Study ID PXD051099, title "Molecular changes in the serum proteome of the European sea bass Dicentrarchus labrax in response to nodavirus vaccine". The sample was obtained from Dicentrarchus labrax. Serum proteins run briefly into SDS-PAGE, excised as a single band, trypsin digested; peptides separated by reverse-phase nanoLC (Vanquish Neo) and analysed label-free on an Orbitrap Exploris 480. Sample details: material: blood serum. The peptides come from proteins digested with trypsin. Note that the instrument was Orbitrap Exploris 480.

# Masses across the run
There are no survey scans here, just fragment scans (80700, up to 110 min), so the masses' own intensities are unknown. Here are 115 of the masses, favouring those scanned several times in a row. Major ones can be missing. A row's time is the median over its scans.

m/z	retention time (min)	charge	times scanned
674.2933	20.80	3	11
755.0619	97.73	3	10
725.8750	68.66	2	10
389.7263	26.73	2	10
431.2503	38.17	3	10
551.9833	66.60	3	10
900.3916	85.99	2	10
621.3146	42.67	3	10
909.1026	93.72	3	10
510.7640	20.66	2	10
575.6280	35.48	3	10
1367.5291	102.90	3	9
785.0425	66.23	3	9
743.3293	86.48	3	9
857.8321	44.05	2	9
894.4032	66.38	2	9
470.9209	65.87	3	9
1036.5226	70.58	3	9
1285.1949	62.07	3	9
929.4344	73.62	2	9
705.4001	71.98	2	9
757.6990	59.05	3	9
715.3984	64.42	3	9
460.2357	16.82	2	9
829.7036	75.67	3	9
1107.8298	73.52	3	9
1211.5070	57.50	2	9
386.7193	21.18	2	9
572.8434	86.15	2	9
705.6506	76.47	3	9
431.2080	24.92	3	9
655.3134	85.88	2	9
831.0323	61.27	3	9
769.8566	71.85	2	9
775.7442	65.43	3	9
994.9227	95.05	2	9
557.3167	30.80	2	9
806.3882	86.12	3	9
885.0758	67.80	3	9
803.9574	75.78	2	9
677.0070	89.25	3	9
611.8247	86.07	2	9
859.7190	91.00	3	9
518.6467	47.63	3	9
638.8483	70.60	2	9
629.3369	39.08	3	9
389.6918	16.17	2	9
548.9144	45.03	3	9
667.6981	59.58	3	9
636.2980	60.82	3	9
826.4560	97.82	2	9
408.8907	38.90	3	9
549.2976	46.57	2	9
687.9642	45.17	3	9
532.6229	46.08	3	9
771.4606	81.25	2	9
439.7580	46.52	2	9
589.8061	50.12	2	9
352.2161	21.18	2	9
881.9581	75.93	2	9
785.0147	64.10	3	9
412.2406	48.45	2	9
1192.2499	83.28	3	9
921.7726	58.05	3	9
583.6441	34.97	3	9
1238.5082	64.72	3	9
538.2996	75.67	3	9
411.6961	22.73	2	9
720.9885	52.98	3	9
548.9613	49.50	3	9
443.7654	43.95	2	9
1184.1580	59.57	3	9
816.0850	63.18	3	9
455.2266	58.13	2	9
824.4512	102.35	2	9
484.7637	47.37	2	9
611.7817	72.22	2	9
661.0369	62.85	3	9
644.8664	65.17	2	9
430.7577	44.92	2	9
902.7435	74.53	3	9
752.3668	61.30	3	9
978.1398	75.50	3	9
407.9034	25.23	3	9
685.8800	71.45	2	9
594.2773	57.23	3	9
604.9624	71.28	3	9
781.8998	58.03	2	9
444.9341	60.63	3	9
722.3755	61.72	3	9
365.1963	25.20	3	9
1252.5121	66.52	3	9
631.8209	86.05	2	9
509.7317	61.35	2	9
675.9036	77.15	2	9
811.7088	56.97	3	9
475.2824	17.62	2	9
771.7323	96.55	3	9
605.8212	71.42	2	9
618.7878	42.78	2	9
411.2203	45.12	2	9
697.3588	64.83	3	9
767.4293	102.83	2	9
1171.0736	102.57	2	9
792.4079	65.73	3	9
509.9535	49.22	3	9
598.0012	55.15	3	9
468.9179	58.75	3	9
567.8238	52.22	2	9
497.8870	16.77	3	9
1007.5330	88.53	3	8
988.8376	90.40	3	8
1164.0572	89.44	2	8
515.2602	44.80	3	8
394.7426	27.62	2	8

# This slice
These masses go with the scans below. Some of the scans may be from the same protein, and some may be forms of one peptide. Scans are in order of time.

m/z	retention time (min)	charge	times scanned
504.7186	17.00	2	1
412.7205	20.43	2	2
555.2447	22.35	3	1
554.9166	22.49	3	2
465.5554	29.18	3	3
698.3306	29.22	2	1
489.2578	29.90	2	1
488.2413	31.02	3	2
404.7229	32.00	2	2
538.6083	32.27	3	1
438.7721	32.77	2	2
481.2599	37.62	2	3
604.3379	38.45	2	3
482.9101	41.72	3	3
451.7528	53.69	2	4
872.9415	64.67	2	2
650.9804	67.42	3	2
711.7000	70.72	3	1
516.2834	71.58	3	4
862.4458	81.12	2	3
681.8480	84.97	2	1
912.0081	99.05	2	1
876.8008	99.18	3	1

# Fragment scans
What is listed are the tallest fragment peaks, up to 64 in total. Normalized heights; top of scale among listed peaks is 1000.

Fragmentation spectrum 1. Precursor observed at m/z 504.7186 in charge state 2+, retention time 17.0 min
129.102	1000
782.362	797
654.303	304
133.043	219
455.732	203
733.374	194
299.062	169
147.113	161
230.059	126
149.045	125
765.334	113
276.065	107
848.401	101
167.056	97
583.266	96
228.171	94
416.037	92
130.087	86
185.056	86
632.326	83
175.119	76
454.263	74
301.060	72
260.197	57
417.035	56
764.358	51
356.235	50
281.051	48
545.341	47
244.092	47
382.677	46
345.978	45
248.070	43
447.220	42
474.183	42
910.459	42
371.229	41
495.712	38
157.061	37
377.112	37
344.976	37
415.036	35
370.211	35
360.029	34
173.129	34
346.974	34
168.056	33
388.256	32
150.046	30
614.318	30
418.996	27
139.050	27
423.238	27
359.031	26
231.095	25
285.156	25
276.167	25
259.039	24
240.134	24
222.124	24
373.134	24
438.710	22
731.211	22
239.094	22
Proposed sequence: C[Carbamidomethyl]DTEDQIK
Assignment confidence: 99%
Marked peaks: 129.102 y1-H2O, 133.043 a1, 733.374 y6, 147.113 y1, 276.065 b2, 848.401 y7, 130.087 y1-NH3, 632.326 y5, 260.197 y2, 248.070 a2, 474.183 TEDQ internal, 371.229 y3-NH3, 495.712 precursor-H2O²⁺, 377.112 b3, 388.256 y3, 614.318 y5-H2O, 373.134 EDQ internal
Likely co-fragmented peptide: VKQAC[Carbamidomethyl]FTR/2 at m/z 505.27, with 175.119 y1, 228.171 b2, 276.167 y2, 423.238 y3, 583.266 y4, 654.303 y5, 782.362 y6, 910.459 y7

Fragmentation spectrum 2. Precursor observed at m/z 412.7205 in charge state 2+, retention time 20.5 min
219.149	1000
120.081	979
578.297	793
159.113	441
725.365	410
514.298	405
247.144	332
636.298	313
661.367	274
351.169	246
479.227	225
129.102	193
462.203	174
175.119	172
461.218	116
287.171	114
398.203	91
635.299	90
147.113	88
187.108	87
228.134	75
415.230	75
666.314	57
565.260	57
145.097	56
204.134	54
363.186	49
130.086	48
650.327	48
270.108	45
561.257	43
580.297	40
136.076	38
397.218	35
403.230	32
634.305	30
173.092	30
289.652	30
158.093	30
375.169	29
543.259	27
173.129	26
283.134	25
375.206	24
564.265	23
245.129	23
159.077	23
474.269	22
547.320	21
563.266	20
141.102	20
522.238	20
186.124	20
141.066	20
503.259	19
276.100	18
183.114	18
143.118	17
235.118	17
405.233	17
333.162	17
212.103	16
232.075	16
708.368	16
Proposed sequence: VFVQM[Oxidation]GK
Assignment confidence: 99%
Marked peaks: 219.149 a2, 120.081 Imm-F, 578.297 y5, 725.365 y6, 514.298 y5-CH4SO, 247.144 b2, 661.367 y6-CH4SO, 351.169 y3, 479.227 y4, 129.102 y1-H2O, 462.203 y4-NH3, 461.218 y4-H2O, 287.171 y3-CH4SO, 147.113 y1, 187.108 y2-NH3, 228.134 VQ internal, 415.230 y4-CH4SO, 204.134 y2, 363.186 y6²⁺, 130.086 y1-NH3, 289.652 y5²⁺, 375.169 VQM[Oxidation] internal, 474.269 b4, 522.238 FVQM[Oxidation] internal, 186.124 y2-H2O, 276.100 QM[Oxidation] internal

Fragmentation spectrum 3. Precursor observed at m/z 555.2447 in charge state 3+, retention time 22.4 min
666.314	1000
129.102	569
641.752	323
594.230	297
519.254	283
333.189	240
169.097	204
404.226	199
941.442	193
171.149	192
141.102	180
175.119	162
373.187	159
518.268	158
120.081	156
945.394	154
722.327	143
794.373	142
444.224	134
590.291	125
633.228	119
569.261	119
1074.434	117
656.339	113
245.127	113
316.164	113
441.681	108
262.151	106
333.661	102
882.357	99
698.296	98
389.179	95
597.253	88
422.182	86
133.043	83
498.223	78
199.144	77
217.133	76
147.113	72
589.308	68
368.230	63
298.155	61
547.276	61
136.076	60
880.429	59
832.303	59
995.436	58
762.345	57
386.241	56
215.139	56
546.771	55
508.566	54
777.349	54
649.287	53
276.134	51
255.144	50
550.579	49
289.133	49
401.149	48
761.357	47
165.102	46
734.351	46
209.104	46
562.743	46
Proposed sequence: ITAHYEDDEAN[Deamidated]AASR
Assignment confidence: 95%
Marked peaks: 519.254 y5, 333.189 y3, 404.226 y4, 175.119 y1, 945.394 b8, 590.291 y6, 1074.434 b9, 245.127 y2-NH3, 316.164 y3-NH3, 262.151 y2, 136.076 Imm-Y, 215.139 b2

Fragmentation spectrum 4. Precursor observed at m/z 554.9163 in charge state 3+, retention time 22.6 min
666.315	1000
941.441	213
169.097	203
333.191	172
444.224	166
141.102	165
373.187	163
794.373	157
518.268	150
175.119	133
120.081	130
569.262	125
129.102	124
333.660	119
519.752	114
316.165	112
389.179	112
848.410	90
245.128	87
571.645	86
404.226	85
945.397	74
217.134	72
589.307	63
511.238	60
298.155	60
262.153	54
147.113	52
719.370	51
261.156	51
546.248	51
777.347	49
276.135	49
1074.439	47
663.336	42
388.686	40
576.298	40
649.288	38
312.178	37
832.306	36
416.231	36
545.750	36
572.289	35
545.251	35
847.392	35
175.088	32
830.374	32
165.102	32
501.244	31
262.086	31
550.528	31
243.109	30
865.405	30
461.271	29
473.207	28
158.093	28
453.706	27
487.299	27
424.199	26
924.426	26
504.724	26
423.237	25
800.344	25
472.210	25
Relative to scan 3, the neutral mass is about 0.99 Da lighter. The peaks in common include that scan's b8, b9, y1, y2, y3 and y4. Shifted by that mass: that scan's y5 to 518.268, y6 to 589.307.
Proposed sequence: ITAHYEDDEANAASR
Assignment confidence: 99%
Marked peaks: 333.191 y3, 518.268 y5, 175.119 y1, 316.165 y3-NH3, 245.128 y2-NH3, 404.226 y4, 945.397 b8, 589.307 y6, 262.153 y2, 1074.439 b9, 572.289 y6-NH3, 830.374 b7, 501.244 y5-NH3, 473.207 b8²⁺, 158.093 y1-NH3, 423.237 b4

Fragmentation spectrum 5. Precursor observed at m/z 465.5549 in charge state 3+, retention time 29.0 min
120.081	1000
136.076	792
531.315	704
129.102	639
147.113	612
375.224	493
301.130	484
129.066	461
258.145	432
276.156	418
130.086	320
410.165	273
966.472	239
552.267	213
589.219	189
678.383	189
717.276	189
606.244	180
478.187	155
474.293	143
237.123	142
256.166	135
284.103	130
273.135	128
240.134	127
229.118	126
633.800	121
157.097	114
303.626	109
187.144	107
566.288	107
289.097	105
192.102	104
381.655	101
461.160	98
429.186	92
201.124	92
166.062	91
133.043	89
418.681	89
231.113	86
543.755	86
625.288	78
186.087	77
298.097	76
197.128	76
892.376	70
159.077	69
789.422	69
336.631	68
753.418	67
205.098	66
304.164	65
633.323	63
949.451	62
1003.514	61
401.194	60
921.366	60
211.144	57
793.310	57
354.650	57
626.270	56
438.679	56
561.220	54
Proposed sequence: GAYHC[Carbamidomethyl]QFGVVEK
Assignment confidence: 99%
Marked peaks: 120.081 Imm-F, 136.076 Imm-Y, 531.315 y5, 129.102 y1-H2O, 147.113 y1, 375.224 y3, 301.130 YH internal, 129.066 b2, 258.145 y2-H2O, 276.156 y2, 130.086 y1-NH3, 966.472 y8, 552.267 y9²⁺, 589.219 b5, 678.383 y6, 717.276 b6, 474.293 y4, 256.166 GVV internal, 273.135 YH-CO internal, 229.118 VE internal, 633.800 y10²⁺, 157.097 GV internal, 289.097 C[Carbamidomethyl]Q internal, 461.160 YHC[Carbamidomethyl] internal, 429.186 b4, 201.124 VE-CO internal, 133.043 Imm-C(cam), 543.755 y9-NH3²⁺, 625.288 y10-NH3²⁺, 298.097 HC[Carbamidomethyl] internal, 789.422 y7-NH3, 205.098 FG internal, 304.164 FGV internal, 949.451 y8-NH3, 401.194 a4, 921.366 b8

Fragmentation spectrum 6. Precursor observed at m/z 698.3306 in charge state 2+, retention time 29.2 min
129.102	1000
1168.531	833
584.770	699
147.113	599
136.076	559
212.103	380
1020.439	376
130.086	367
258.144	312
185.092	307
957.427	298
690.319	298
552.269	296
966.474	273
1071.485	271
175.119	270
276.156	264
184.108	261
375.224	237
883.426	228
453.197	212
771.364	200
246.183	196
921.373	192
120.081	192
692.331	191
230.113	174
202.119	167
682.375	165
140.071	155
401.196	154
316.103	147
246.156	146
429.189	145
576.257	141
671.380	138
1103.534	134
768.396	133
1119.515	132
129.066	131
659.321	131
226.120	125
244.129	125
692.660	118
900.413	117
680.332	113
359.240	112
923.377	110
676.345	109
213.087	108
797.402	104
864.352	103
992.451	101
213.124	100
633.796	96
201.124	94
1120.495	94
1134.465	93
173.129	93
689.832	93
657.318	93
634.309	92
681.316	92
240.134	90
Proposed sequence: GAYHC[Carbamidomethyl]QFGVVEK isolated at M+1
Assignment confidence: 99%
Marked peaks: 129.102 y1-H2O, 147.113 y1, 136.076 Imm-Y, 1020.439 b9, 130.086 y1-NH3, 258.144 y2-H2O, 552.269 y9²⁺, 966.474 y8, 276.156 y2, 375.224 y3, 921.373 b8, 120.081 Imm-F, 401.196 a4, 429.189 b4, 1103.534 y9, 1119.515 b10, 129.066 b2, 864.352 b7, 633.796 y10²⁺

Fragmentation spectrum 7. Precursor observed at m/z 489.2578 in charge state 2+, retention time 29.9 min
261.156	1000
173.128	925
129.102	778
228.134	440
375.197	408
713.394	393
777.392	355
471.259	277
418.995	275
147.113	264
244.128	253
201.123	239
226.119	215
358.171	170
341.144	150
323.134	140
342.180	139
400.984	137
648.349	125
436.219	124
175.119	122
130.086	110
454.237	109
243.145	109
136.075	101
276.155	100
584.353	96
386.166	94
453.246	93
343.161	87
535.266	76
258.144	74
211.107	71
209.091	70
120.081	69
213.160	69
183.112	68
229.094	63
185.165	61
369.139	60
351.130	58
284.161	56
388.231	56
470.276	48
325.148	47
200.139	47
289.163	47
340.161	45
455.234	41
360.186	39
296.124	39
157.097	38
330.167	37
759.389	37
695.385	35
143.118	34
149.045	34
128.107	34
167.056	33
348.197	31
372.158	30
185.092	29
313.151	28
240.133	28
Proposed sequence: TVELM[Oxidation]VNR
Assignment confidence: 99%
Marked peaks: 173.128 a2, 713.394 y6-CH4SO, 777.392 y6, 201.123 b2, 648.349 y5, 175.119 y1, 584.353 y5-CH4SO, 535.266 y4, 183.112 b2-H2O, 388.231 y3, 289.163 y2, 330.167 b3

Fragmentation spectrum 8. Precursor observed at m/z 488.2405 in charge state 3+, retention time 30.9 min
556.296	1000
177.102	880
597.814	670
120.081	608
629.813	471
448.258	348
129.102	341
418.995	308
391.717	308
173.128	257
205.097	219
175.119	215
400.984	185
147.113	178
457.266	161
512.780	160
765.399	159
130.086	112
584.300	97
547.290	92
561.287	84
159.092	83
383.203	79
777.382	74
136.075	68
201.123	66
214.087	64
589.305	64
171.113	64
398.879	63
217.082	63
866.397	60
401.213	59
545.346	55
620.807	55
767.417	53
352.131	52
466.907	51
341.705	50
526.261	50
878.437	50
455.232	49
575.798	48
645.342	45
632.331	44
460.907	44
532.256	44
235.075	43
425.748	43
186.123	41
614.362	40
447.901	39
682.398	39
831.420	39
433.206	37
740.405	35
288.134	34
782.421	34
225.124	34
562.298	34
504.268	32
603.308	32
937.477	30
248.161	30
Proposed sequence: GFM[Oxidation]SELPQRPER
Assignment confidence: 99%
Marked peaks: 556.296 y9²⁺, 177.102 a2, 597.814 y10-CH4SO²⁺, 120.081 Imm-F, 629.813 y10²⁺, 448.258 y7²⁺, 391.717 y6²⁺, 205.097 b2, 175.119 y1, 512.780 y8²⁺, 765.399 y6-NH3, 547.290 y9-H2O²⁺, 383.203 y3-H2O, 217.082 SE internal, 401.213 y3, 620.807 y10-H2O²⁺, 352.131 b3, 466.907 precursor-CH4SO³⁺, 235.075 M[Oxidation]S internal, 288.134 b3-CH4SO, 782.421 y6, 504.268 y8-NH3²⁺

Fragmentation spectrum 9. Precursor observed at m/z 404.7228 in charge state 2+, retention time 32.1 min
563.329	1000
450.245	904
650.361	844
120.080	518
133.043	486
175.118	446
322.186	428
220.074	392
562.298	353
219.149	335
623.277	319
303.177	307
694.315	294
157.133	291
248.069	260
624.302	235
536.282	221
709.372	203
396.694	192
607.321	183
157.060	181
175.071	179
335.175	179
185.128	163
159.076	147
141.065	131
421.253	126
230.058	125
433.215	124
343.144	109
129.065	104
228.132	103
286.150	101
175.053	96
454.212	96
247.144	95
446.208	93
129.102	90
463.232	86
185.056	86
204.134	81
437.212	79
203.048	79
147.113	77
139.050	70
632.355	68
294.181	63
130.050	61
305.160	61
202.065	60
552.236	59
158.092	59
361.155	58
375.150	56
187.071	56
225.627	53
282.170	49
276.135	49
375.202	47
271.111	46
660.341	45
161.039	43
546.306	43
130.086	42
Relative to scan 2, this peptide measures about 16.00 Da lighter. Recurring here: scan 2's b2, y1 and y2. Moved by the same mass: that scan's y3 to 335.175, y4 to 463.232, y5 to 562.298, y6 to 709.372.
Proposed sequence: VFVQMGK
Assignment confidence: 99%
Marked peaks: 120.080 Imm-F, 562.298 y5, 219.149 a2, 709.372 y6, 335.175 y3, 247.144 b2, 446.208 y4-NH3, 129.102 y1-H2O, 463.232 y4, 204.134 y2, 147.113 y1, 130.086 y1-NH3

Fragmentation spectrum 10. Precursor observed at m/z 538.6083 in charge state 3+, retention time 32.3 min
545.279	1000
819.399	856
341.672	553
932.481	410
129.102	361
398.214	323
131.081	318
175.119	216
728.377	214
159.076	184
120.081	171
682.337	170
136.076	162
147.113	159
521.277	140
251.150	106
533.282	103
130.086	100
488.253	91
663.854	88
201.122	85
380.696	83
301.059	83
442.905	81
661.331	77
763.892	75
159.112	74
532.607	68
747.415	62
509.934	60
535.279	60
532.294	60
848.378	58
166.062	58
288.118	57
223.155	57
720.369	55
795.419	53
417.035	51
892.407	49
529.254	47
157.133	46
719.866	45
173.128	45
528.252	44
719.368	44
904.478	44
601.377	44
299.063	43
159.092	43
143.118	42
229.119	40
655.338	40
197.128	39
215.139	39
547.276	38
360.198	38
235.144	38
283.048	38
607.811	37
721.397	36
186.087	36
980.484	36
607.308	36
Proposed sequence: SAELRFDLHGQNAR
Assignment confidence: 99%
Marked peaks: 545.279 y5, 819.399 b7, 341.672 y6²⁺, 932.481 b8, 398.214 y7²⁺, 131.081 a2, 175.119 y1, 728.377 y12²⁺, 159.076 b2, 120.081 Imm-F, 682.337 y6, 251.150 LH internal, 488.253 y4, 663.854 y11²⁺, 201.122 DL-CO internal, 442.905 y11³⁺, 763.892 y13²⁺, 532.607 precursor-H2O³⁺, 535.279 b9²⁺, 288.118 b3, 223.155 LH-CO internal, 720.369 y12-NH3²⁺ 13C, 795.419 y7, 719.866 y12-NH3²⁺, 528.252 y5-NH3, 719.368 y12-H2O²⁺, 229.119 DL internal, 655.338 y11-NH3²⁺, 360.198 y3, 607.811 y10²⁺ 13C, 186.087 GQ internal, 607.308 y10²⁺

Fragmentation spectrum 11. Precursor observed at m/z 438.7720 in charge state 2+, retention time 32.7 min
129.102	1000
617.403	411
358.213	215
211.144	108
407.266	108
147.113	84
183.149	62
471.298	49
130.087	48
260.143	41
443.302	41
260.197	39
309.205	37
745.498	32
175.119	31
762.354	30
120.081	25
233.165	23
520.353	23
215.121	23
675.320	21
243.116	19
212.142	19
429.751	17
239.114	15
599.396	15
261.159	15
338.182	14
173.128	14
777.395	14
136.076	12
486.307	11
Proposed sequence: MKPIFIK
Assignment confidence: 99%
Marked peaks: 129.102 y1-H2O, 617.403 y5, 358.213 PIF internal, 407.266 y3, 147.113 y1, 471.298 PIFI internal, 130.087 y1-NH3, 260.143 b2, 260.197 y2, 309.205 y5²⁺, 745.498 y6, 120.081 Imm-F, 520.353 y4, 243.116 b2-NH3, 486.307 KPIF internal

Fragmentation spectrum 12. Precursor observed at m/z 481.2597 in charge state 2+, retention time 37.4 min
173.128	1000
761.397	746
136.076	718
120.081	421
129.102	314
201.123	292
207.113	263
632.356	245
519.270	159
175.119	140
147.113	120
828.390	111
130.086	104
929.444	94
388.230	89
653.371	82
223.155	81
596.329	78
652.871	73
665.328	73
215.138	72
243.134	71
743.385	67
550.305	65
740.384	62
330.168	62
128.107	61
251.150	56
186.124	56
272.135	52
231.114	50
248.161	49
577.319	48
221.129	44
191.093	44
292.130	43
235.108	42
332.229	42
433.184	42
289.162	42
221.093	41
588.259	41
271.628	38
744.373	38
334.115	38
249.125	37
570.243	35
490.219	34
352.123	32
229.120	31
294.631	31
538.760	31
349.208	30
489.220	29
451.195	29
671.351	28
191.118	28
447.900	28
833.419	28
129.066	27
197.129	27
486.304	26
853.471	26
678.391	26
Relative to scan 7, the neutral mass is about 16.00 Da lighter. The peaks in common include that scan's b2, b3, y1, y2 and y3. Moved by the same mass: that scan's y4 to 519.270, y5 to 632.356, y6 to 761.397.
Proposed sequence: TVELMVNR
Assignment confidence: 99%
Marked peaks: 173.128 a2, 761.397 y6, 201.123 b2, 632.356 y5, 519.270 y4, 175.119 y1, 388.230 y3, 215.138 EL-CO internal, 243.134 EL internal, 743.385 y6-H2O, 330.168 b3, 272.135 y2-NH3, 231.114 MV internal, 289.162 y2, 744.373 y6-NH3, 229.120 VE internal

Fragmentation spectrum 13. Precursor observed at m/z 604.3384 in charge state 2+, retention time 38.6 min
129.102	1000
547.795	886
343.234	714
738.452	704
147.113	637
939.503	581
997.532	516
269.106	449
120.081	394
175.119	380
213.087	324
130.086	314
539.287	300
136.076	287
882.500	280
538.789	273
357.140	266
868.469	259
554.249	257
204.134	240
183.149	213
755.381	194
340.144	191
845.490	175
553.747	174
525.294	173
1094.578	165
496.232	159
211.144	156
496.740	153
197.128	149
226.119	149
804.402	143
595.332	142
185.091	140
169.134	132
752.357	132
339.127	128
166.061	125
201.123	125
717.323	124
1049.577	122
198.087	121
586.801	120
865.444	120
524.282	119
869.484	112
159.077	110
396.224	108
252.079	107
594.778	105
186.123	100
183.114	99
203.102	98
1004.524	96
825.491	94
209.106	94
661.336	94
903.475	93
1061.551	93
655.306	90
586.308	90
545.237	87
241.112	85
Proposed sequence: LPDGSPAAGVPVK
Assignment confidence: 99%
Marked peaks: 129.102 y1-H2O, 547.795 y12²⁺, 343.234 y3, 738.452 y8, 147.113 y1, 997.532 y11, 130.086 y1-NH3, 539.287 y12-NH3²⁺, 882.500 y10, 538.789 y12-H2O²⁺, 357.140 PDGS internal, 183.149 a2, 1094.578 y12, 211.144 b2, 595.332 precursor-H2O²⁺, 865.444 b10, 396.224 PAAGV internal, 825.491 y9, 1061.551 b12

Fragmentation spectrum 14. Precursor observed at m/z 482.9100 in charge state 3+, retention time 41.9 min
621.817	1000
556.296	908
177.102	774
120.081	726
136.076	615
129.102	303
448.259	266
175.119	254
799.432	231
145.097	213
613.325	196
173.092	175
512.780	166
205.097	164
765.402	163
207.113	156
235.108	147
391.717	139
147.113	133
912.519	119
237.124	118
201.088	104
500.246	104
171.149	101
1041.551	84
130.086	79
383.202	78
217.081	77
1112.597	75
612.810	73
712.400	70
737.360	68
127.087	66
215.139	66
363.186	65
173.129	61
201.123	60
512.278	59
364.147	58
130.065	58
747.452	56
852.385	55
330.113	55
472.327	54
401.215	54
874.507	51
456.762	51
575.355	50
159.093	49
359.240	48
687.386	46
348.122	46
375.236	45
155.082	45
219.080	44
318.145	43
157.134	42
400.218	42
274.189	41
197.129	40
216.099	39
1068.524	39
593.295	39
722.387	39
Against scan 8, the neutral mass is about 15.99 Da lighter. Recurring here: that scan's b2, y1, y3, y6²⁺, y7²⁺, y8²⁺ and y9²⁺. Moved by the same mass, divided by the ion's charge: scan 8's y10²⁺ to 621.817.
Proposed sequence: GFMSELPQRPER
Assignment confidence: 99%
Marked peaks: 621.817 y10²⁺, 556.296 y9²⁺, 177.102 a2, 120.081 Imm-F, 448.259 y7²⁺, 175.119 y1, 512.780 y8²⁺, 205.097 b2, 765.402 y6-NH3, 391.717 y6²⁺, 383.202 y3-H2O, 217.081 SE internal, 612.810 y10-H2O²⁺, 330.113 MSE-H2O internal, 401.215 y3, 348.122 MSE internal, 219.080 MS internal
Likely co-fragmented peptide: ATYAELSVLHSEK/3 at m/z 483.25, with 147.113 y1, 173.092 b2, 363.186 y3, 500.246 y4, 712.400 y6, 799.432 y7, 912.519 y8, 1041.551 y9, 1112.597 y10

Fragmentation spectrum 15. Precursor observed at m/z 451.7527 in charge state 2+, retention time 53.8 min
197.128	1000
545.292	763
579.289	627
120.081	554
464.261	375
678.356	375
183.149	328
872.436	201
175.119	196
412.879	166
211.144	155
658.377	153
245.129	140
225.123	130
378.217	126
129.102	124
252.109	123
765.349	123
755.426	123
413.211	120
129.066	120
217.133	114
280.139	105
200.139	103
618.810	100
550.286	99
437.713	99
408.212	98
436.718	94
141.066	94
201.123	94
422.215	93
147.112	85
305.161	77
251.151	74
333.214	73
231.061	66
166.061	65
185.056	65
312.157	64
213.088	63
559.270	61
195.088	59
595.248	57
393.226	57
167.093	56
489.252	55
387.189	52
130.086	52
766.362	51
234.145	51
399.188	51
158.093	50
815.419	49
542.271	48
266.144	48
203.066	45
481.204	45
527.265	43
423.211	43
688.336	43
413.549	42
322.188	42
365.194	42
Proposed sequence: FPIPDVSK
Assignment confidence: 99%
Marked peaks: 545.292 y5, 120.081 Imm-F, 658.377 y6, 245.129 b2, 378.217 y7²⁺, 129.102 y1-H2O, 755.426 y7, 217.133 a2, 147.112 y1, 333.214 y3, 312.157 PDV internal, 130.086 y1-NH3, 234.145 y2, 399.188 PDVS internal

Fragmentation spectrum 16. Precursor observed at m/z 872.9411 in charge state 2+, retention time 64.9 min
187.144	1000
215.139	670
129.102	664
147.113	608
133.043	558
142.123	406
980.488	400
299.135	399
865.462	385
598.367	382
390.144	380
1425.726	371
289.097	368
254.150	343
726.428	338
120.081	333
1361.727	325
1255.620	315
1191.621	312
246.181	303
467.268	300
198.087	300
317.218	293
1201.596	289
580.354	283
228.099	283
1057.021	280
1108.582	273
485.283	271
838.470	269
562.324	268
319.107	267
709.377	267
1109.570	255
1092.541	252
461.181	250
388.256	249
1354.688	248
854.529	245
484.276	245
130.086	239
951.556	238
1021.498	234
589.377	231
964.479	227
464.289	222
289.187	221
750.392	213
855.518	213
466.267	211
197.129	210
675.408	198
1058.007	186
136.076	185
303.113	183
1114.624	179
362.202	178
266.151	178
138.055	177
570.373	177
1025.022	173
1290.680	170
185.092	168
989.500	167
Proposed sequence: ASSPSNSYLYLSITNK
Assignment confidence: 99%
Marked peaks: 129.102 y1-H2O, 147.113 y1, 467.268 y8-H2O²⁺, 228.099 b3-H2O, 838.470 y7, 562.324 y5, 130.086 y1-NH3, 951.556 y8, 750.392 y13²⁺, 675.408 y6, 136.076 Imm-Y, 1114.624 y9, 362.202 y3

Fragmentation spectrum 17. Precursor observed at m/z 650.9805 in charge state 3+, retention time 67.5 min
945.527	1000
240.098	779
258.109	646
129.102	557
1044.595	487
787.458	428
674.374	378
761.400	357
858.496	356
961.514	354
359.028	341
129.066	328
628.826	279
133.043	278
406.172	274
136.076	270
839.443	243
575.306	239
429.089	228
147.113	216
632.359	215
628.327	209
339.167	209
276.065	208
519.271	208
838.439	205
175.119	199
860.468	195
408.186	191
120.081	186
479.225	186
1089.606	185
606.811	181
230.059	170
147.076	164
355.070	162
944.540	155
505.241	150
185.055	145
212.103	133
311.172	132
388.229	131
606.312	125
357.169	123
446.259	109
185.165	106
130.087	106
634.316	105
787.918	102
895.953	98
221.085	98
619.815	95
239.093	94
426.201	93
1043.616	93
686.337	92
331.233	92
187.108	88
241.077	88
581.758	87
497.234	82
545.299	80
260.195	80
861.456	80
Relative to scan 12, the neutral mass is about 989.41 Da heavier. Shared peaks include scan 12's y1, y3, y4, y5 and y6.
Proposed sequence: C[Carbamidomethyl]DTEDQIKTVELMVNR
Assignment confidence: 99%
Marked peaks: 761.400 y6, 961.514 y8, 133.043 a1, 632.359 y5, 276.065 b2, 519.271 y4, 838.439 y14²⁺, 175.119 y1, 860.468 y7, 1089.606 y9, 388.229 y3, 787.918 y13²⁺, 895.953 y15²⁺

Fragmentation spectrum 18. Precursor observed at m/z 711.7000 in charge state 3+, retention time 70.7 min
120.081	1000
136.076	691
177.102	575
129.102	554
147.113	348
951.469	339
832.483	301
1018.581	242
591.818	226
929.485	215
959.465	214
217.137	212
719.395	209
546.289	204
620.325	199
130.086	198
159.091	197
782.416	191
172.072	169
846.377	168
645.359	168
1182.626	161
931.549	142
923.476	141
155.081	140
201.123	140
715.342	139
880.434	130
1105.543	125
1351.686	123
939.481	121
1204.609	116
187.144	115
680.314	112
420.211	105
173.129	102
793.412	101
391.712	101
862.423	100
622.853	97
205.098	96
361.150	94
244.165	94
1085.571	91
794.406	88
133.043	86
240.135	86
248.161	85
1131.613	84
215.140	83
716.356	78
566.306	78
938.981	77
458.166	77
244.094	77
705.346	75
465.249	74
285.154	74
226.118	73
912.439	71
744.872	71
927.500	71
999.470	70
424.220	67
Proposed sequence: DNRFFISAPGVFHVGVNEK
Assignment confidence: 99%
Marked peaks: 120.081 Imm-F, 129.102 y1-H2O, 147.113 y1, 951.469 b8, 591.818 y11²⁺, 929.485 y8, 546.289 y5, 130.086 y1-NH3, 782.416 y7, 645.359 y6, 1182.626 y11, 923.476 a8, 880.434 b7, 1105.543 b10, 1351.686 b12, 1204.609 b11, 680.314 b5, 391.712 y7²⁺, 862.423 b7-H2O, 1085.571 y10, 794.406 b14²⁺, 465.249 y8²⁺, 226.118 APG internal, 744.872 b13²⁺

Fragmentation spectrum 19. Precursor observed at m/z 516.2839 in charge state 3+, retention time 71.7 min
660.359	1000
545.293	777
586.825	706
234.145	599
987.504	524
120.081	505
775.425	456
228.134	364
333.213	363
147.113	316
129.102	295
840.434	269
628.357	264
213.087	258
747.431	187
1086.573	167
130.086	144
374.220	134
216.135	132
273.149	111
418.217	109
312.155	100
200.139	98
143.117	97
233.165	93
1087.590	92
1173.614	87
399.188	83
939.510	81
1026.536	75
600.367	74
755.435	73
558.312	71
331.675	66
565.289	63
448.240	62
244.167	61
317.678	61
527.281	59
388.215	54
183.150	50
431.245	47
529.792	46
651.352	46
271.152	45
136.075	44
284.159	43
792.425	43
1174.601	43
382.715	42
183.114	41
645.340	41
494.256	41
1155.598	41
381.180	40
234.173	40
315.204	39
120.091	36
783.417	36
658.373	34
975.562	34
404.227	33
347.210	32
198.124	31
Compared with scan 15, the neutral mass is about 644.34 Da heavier. Shared peaks include that scan's y1, y2, y3, y5, y6 and y7.
Proposed sequence: GGIFGGRFPIPDVSK
Assignment confidence: 99%
Marked peaks: 660.359 y12²⁺, 545.293 y5, 586.825 y11²⁺, 234.145 y2, 120.081 Imm-F, 228.134 b3, 333.213 y3, 147.113 y1, 129.102 y1-H2O, 213.087 PD internal, 130.086 y1-NH3, 216.135 y2-H2O, 273.149 y5²⁺, 418.217 FGGR internal, 312.155 PDV internal, 200.139 a3, 399.188 PDVS internal, 755.435 y7, 558.312 y10²⁺, 448.240 y4, 527.281 y5-H2O, 651.352 y12-H2O²⁺, 271.152 GGR internal, 645.340 b7, 315.204 y3-H2O, 658.373 y6

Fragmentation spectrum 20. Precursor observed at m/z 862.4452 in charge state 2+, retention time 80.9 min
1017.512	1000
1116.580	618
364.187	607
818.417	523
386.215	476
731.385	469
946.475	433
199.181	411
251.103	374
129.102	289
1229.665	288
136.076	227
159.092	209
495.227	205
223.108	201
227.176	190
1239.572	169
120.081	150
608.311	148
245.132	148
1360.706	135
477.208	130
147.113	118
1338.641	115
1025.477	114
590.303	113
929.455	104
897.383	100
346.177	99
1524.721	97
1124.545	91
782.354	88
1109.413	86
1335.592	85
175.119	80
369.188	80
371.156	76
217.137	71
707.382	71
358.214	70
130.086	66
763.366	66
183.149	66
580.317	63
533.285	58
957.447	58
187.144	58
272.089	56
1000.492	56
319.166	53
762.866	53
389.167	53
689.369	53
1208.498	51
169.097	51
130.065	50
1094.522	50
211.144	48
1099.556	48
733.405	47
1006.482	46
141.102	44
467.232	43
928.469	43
Proposed sequence: SYLMLVAQSPTFPGGR
Assignment confidence: 99%
Marked peaks: 1017.512 y10, 1116.580 y11, 364.187 b3, 818.417 y8, 386.215 y4, 731.385 y7, 946.475 y9, 251.103 b2, 1229.665 y12, 136.076 Imm-Y, 495.227 b4, 223.108 a2, 120.081 Imm-F, 608.311 b5, 245.132 LM internal, 1360.706 y13, 590.303 b5-H2O, 929.455 y9-NH3, 346.177 b3-H2O, 175.119 y1, 369.188 y4-NH3, 217.137 LM-CO internal, 707.382 b6, 358.214 LML internal, 580.317 a5, 533.285 y5, 1000.492 y10-NH3, 689.369 b6-H2O, 1099.556 y11-NH3, 467.232 a4, 928.469 y9-H2O

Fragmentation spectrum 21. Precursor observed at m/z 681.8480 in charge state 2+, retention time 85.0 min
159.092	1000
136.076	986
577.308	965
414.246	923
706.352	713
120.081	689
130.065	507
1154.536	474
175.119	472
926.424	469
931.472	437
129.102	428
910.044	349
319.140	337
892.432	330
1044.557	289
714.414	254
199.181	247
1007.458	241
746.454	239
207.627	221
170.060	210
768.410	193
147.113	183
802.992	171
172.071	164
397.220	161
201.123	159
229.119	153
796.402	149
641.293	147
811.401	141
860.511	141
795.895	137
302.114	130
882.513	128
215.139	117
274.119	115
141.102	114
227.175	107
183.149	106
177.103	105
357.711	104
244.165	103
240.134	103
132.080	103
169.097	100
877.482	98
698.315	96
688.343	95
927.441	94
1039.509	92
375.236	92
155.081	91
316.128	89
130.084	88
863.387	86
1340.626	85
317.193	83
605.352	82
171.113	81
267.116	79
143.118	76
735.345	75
Proposed sequence: NGFIYYMVLSR
Assignment confidence: 99%
Marked peaks: 136.076 Imm-Y, 120.081 Imm-F, 175.119 y1, 931.472 y7, 319.140 b3, 1044.557 y8, 768.410 y6, 172.071 b2, 302.114 b3-NH3, 375.236 y3, 605.352 y5
Likely co-fragmented peptide: KYSFDGLDLDWEYPAAR/3 at m/z 682.65, with 317.193 y3, 414.246 y4, 577.308 y5, 641.293 b5, 698.315 b6, 706.352 y6, 811.401 b7, 892.432 y7, 926.424 b8, 1007.458 y8, 1039.509 b9, 1154.536 b10, 1340.626 b11

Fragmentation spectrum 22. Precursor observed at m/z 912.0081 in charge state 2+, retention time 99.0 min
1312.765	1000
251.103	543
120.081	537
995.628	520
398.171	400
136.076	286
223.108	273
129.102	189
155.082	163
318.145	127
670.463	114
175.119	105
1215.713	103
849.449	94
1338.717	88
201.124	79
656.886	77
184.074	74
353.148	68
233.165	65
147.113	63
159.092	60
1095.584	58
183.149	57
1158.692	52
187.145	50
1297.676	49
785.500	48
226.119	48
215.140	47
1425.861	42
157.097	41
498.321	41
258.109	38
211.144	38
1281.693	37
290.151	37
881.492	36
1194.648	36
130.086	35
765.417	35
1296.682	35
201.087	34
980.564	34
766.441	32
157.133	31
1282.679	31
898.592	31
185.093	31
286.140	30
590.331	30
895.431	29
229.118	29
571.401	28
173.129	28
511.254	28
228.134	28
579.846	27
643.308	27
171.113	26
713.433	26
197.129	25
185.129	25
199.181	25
Proposed sequence: SYFLPGYPLDVVVVVR
Assignment confidence: 99%
Marked peaks: 1312.765 y12, 251.103 b2, 120.081 Imm-F, 995.628 y9, 398.171 b3, 136.076 Imm-Y, 223.108 a2, 155.082 PG internal, 318.145 PGY internal, 670.463 y6, 175.119 y1, 1215.713 y11, 201.124 LD-CO internal, 656.886 y12²⁺, 183.149 LP-CO internal, 1158.692 y10, 785.500 y7, 1425.861 y13, 498.321 y9²⁺, 211.144 LP internal, 229.118 LD internal, 571.401 y5, 511.254 b4, 579.846 y10²⁺, 643.308 PGYPLD internal, 713.433 y13²⁺

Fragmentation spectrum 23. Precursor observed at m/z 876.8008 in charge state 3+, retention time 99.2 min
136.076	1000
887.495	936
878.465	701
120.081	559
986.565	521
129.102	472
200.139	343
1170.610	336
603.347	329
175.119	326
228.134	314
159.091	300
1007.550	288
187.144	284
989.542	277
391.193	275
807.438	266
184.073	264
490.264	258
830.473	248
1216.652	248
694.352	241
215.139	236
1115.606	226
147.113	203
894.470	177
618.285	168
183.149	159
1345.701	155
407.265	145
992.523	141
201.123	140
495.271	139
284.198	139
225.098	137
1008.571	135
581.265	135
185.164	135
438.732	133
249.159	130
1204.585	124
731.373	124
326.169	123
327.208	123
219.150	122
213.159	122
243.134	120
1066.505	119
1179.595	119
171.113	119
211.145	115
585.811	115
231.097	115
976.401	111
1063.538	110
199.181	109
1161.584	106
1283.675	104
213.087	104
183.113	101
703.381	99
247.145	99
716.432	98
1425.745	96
Proposed sequence: SHLNEIISLYLETEVGNIIVSER
Assignment confidence: 99%
Marked peaks: 136.076 Imm-Y, 887.495 y8, 986.565 y9, 200.139 LN-CO internal, 1170.610 b10, 603.347 y5, 175.119 y1, 228.134 LN internal, 1007.550 b9, 989.542 b9-H2O, 391.193 y3, 807.438 b7, 490.264 y4, 830.473 y7, 1216.652 y11, 694.352 b6, 215.139 EI-CO internal, 1115.606 y10, 894.470 b8, 1345.701 y12, 201.123 IS internal, 495.271 b9-H2O²⁺, 225.098 b2, 581.265 b5, 185.164 IV-CO internal, 438.732 b8-H2O²⁺, 213.159 IV internal, 243.134 EI internal, 585.811 b10²⁺, 231.097 ET internal, 213.087 ET-H2O internal, 183.113 IS-H2O internal, 716.432 y6

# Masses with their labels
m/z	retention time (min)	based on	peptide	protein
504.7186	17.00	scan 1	C[Carbamidomethyl]DTEDQIK	Complement C4B (Chido/Rodgers blood group) (A0A8C4ES51)
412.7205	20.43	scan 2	VFVQM[Oxidation]GK	Complement C4B (Chido/Rodgers blood group) (A0A8C4ES51)
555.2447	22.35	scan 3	ITAHYEDDEAN[Deamidated]AASR	Complement C4B (Chido/Rodgers blood group) (A0A8C4ES51)
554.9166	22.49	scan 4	ITAHYEDDEANAASR	Complement C4B (Chido/Rodgers blood group) (A0A8C4ES51)
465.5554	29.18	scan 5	GAYHC[Carbamidomethyl]QFGVVEK	Complement C4B (Chido/Rodgers blood group) (A0A8C4ES51)
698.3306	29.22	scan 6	GAYHC[Carbamidomethyl]QFGVVEK isolated at M+1	Complement C4B (Chido/Rodgers blood group) (A0A8C4ES51)
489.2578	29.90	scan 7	TVELM[Oxidation]VNR	Complement C4B (Chido/Rodgers blood group) (A0A8C4ES51)
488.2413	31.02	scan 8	GFM[Oxidation]SELPQRPER	Complement C4B (Chido/Rodgers blood group) (A0A8C4ES51)
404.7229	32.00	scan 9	VFVQMGK	Complement C4B (Chido/Rodgers blood group) (A0A8C4ES51)
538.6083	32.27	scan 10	SAELRFDLHGQNAR	Complement C4B (Chido/Rodgers blood group) (A0A8C4ES51)
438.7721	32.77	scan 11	MKPIFIK	Complement C4B (Chido/Rodgers blood group) (A0A8C4ES51)
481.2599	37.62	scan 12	TVELMVNR	Complement C4B (Chido/Rodgers blood group) (A0A8C4ES51)
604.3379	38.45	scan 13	LPDGSPAAGVPVK	Complement C4B (Chido/Rodgers blood group) (A0A8C4ES51)
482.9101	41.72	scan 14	GFMSELPQRPER	Complement C4B (Chido/Rodgers blood group) (A0A8C4ES51)
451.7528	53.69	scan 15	FPIPDVSK	Complement C4B (Chido/Rodgers blood group) (A0A8C4ES51)
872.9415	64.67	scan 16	ASSPSNSYLYLSITNK	Complement C4B (Chido/Rodgers blood group) (A0A8C4ES51)
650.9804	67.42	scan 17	C[Carbamidomethyl]DTEDQIKTVELMVNR	Complement C4B (Chido/Rodgers blood group) (A0A8C4ES51)
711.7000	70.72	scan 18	DNRFFISAPGVFHVGVNEK	Complement C4B (Chido/Rodgers blood group) (A0A8C4ES51)
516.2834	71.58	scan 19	GGIFGGRFPIPDVSK	Complement C4B (Chido/Rodgers blood group) (A0A8C4ES51)
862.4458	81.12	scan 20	SYLMLVAQSPTFPGGR	Complement C4B (Chido/Rodgers blood group) (A0A8C4ES51)
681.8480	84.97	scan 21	NGFIYYMVLSR	Complement C4B (Chido/Rodgers blood group) (A0A8C4ES51)
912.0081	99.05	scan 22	SYFLPGYPLDVVVVVR	Complement C4B (Chido/Rodgers blood group) (A0A8C4ES51)
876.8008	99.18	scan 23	SHLNEIISLYLETEVGNIIVSER	Complement C4B (Chido/Rodgers blood group) (A0A8C4ES51)

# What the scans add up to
- Scans 1, 2, 3, 4, 5, 6, 7, 8, 9, 10, 11, 12, 13, 14, 15, 16, 17, 18, 19, 20, 21, 22 and 23: 18 peptides of Complement C4B (Chido/Rodgers blood group) (LOC127366977, A0A8C4ES51). These scans cover residues 23-71, 76-119, 187-201, 207-221, 267-278, 286-292, 372-400, 451-466, 485-495 and 567-580 of its 1708 residues.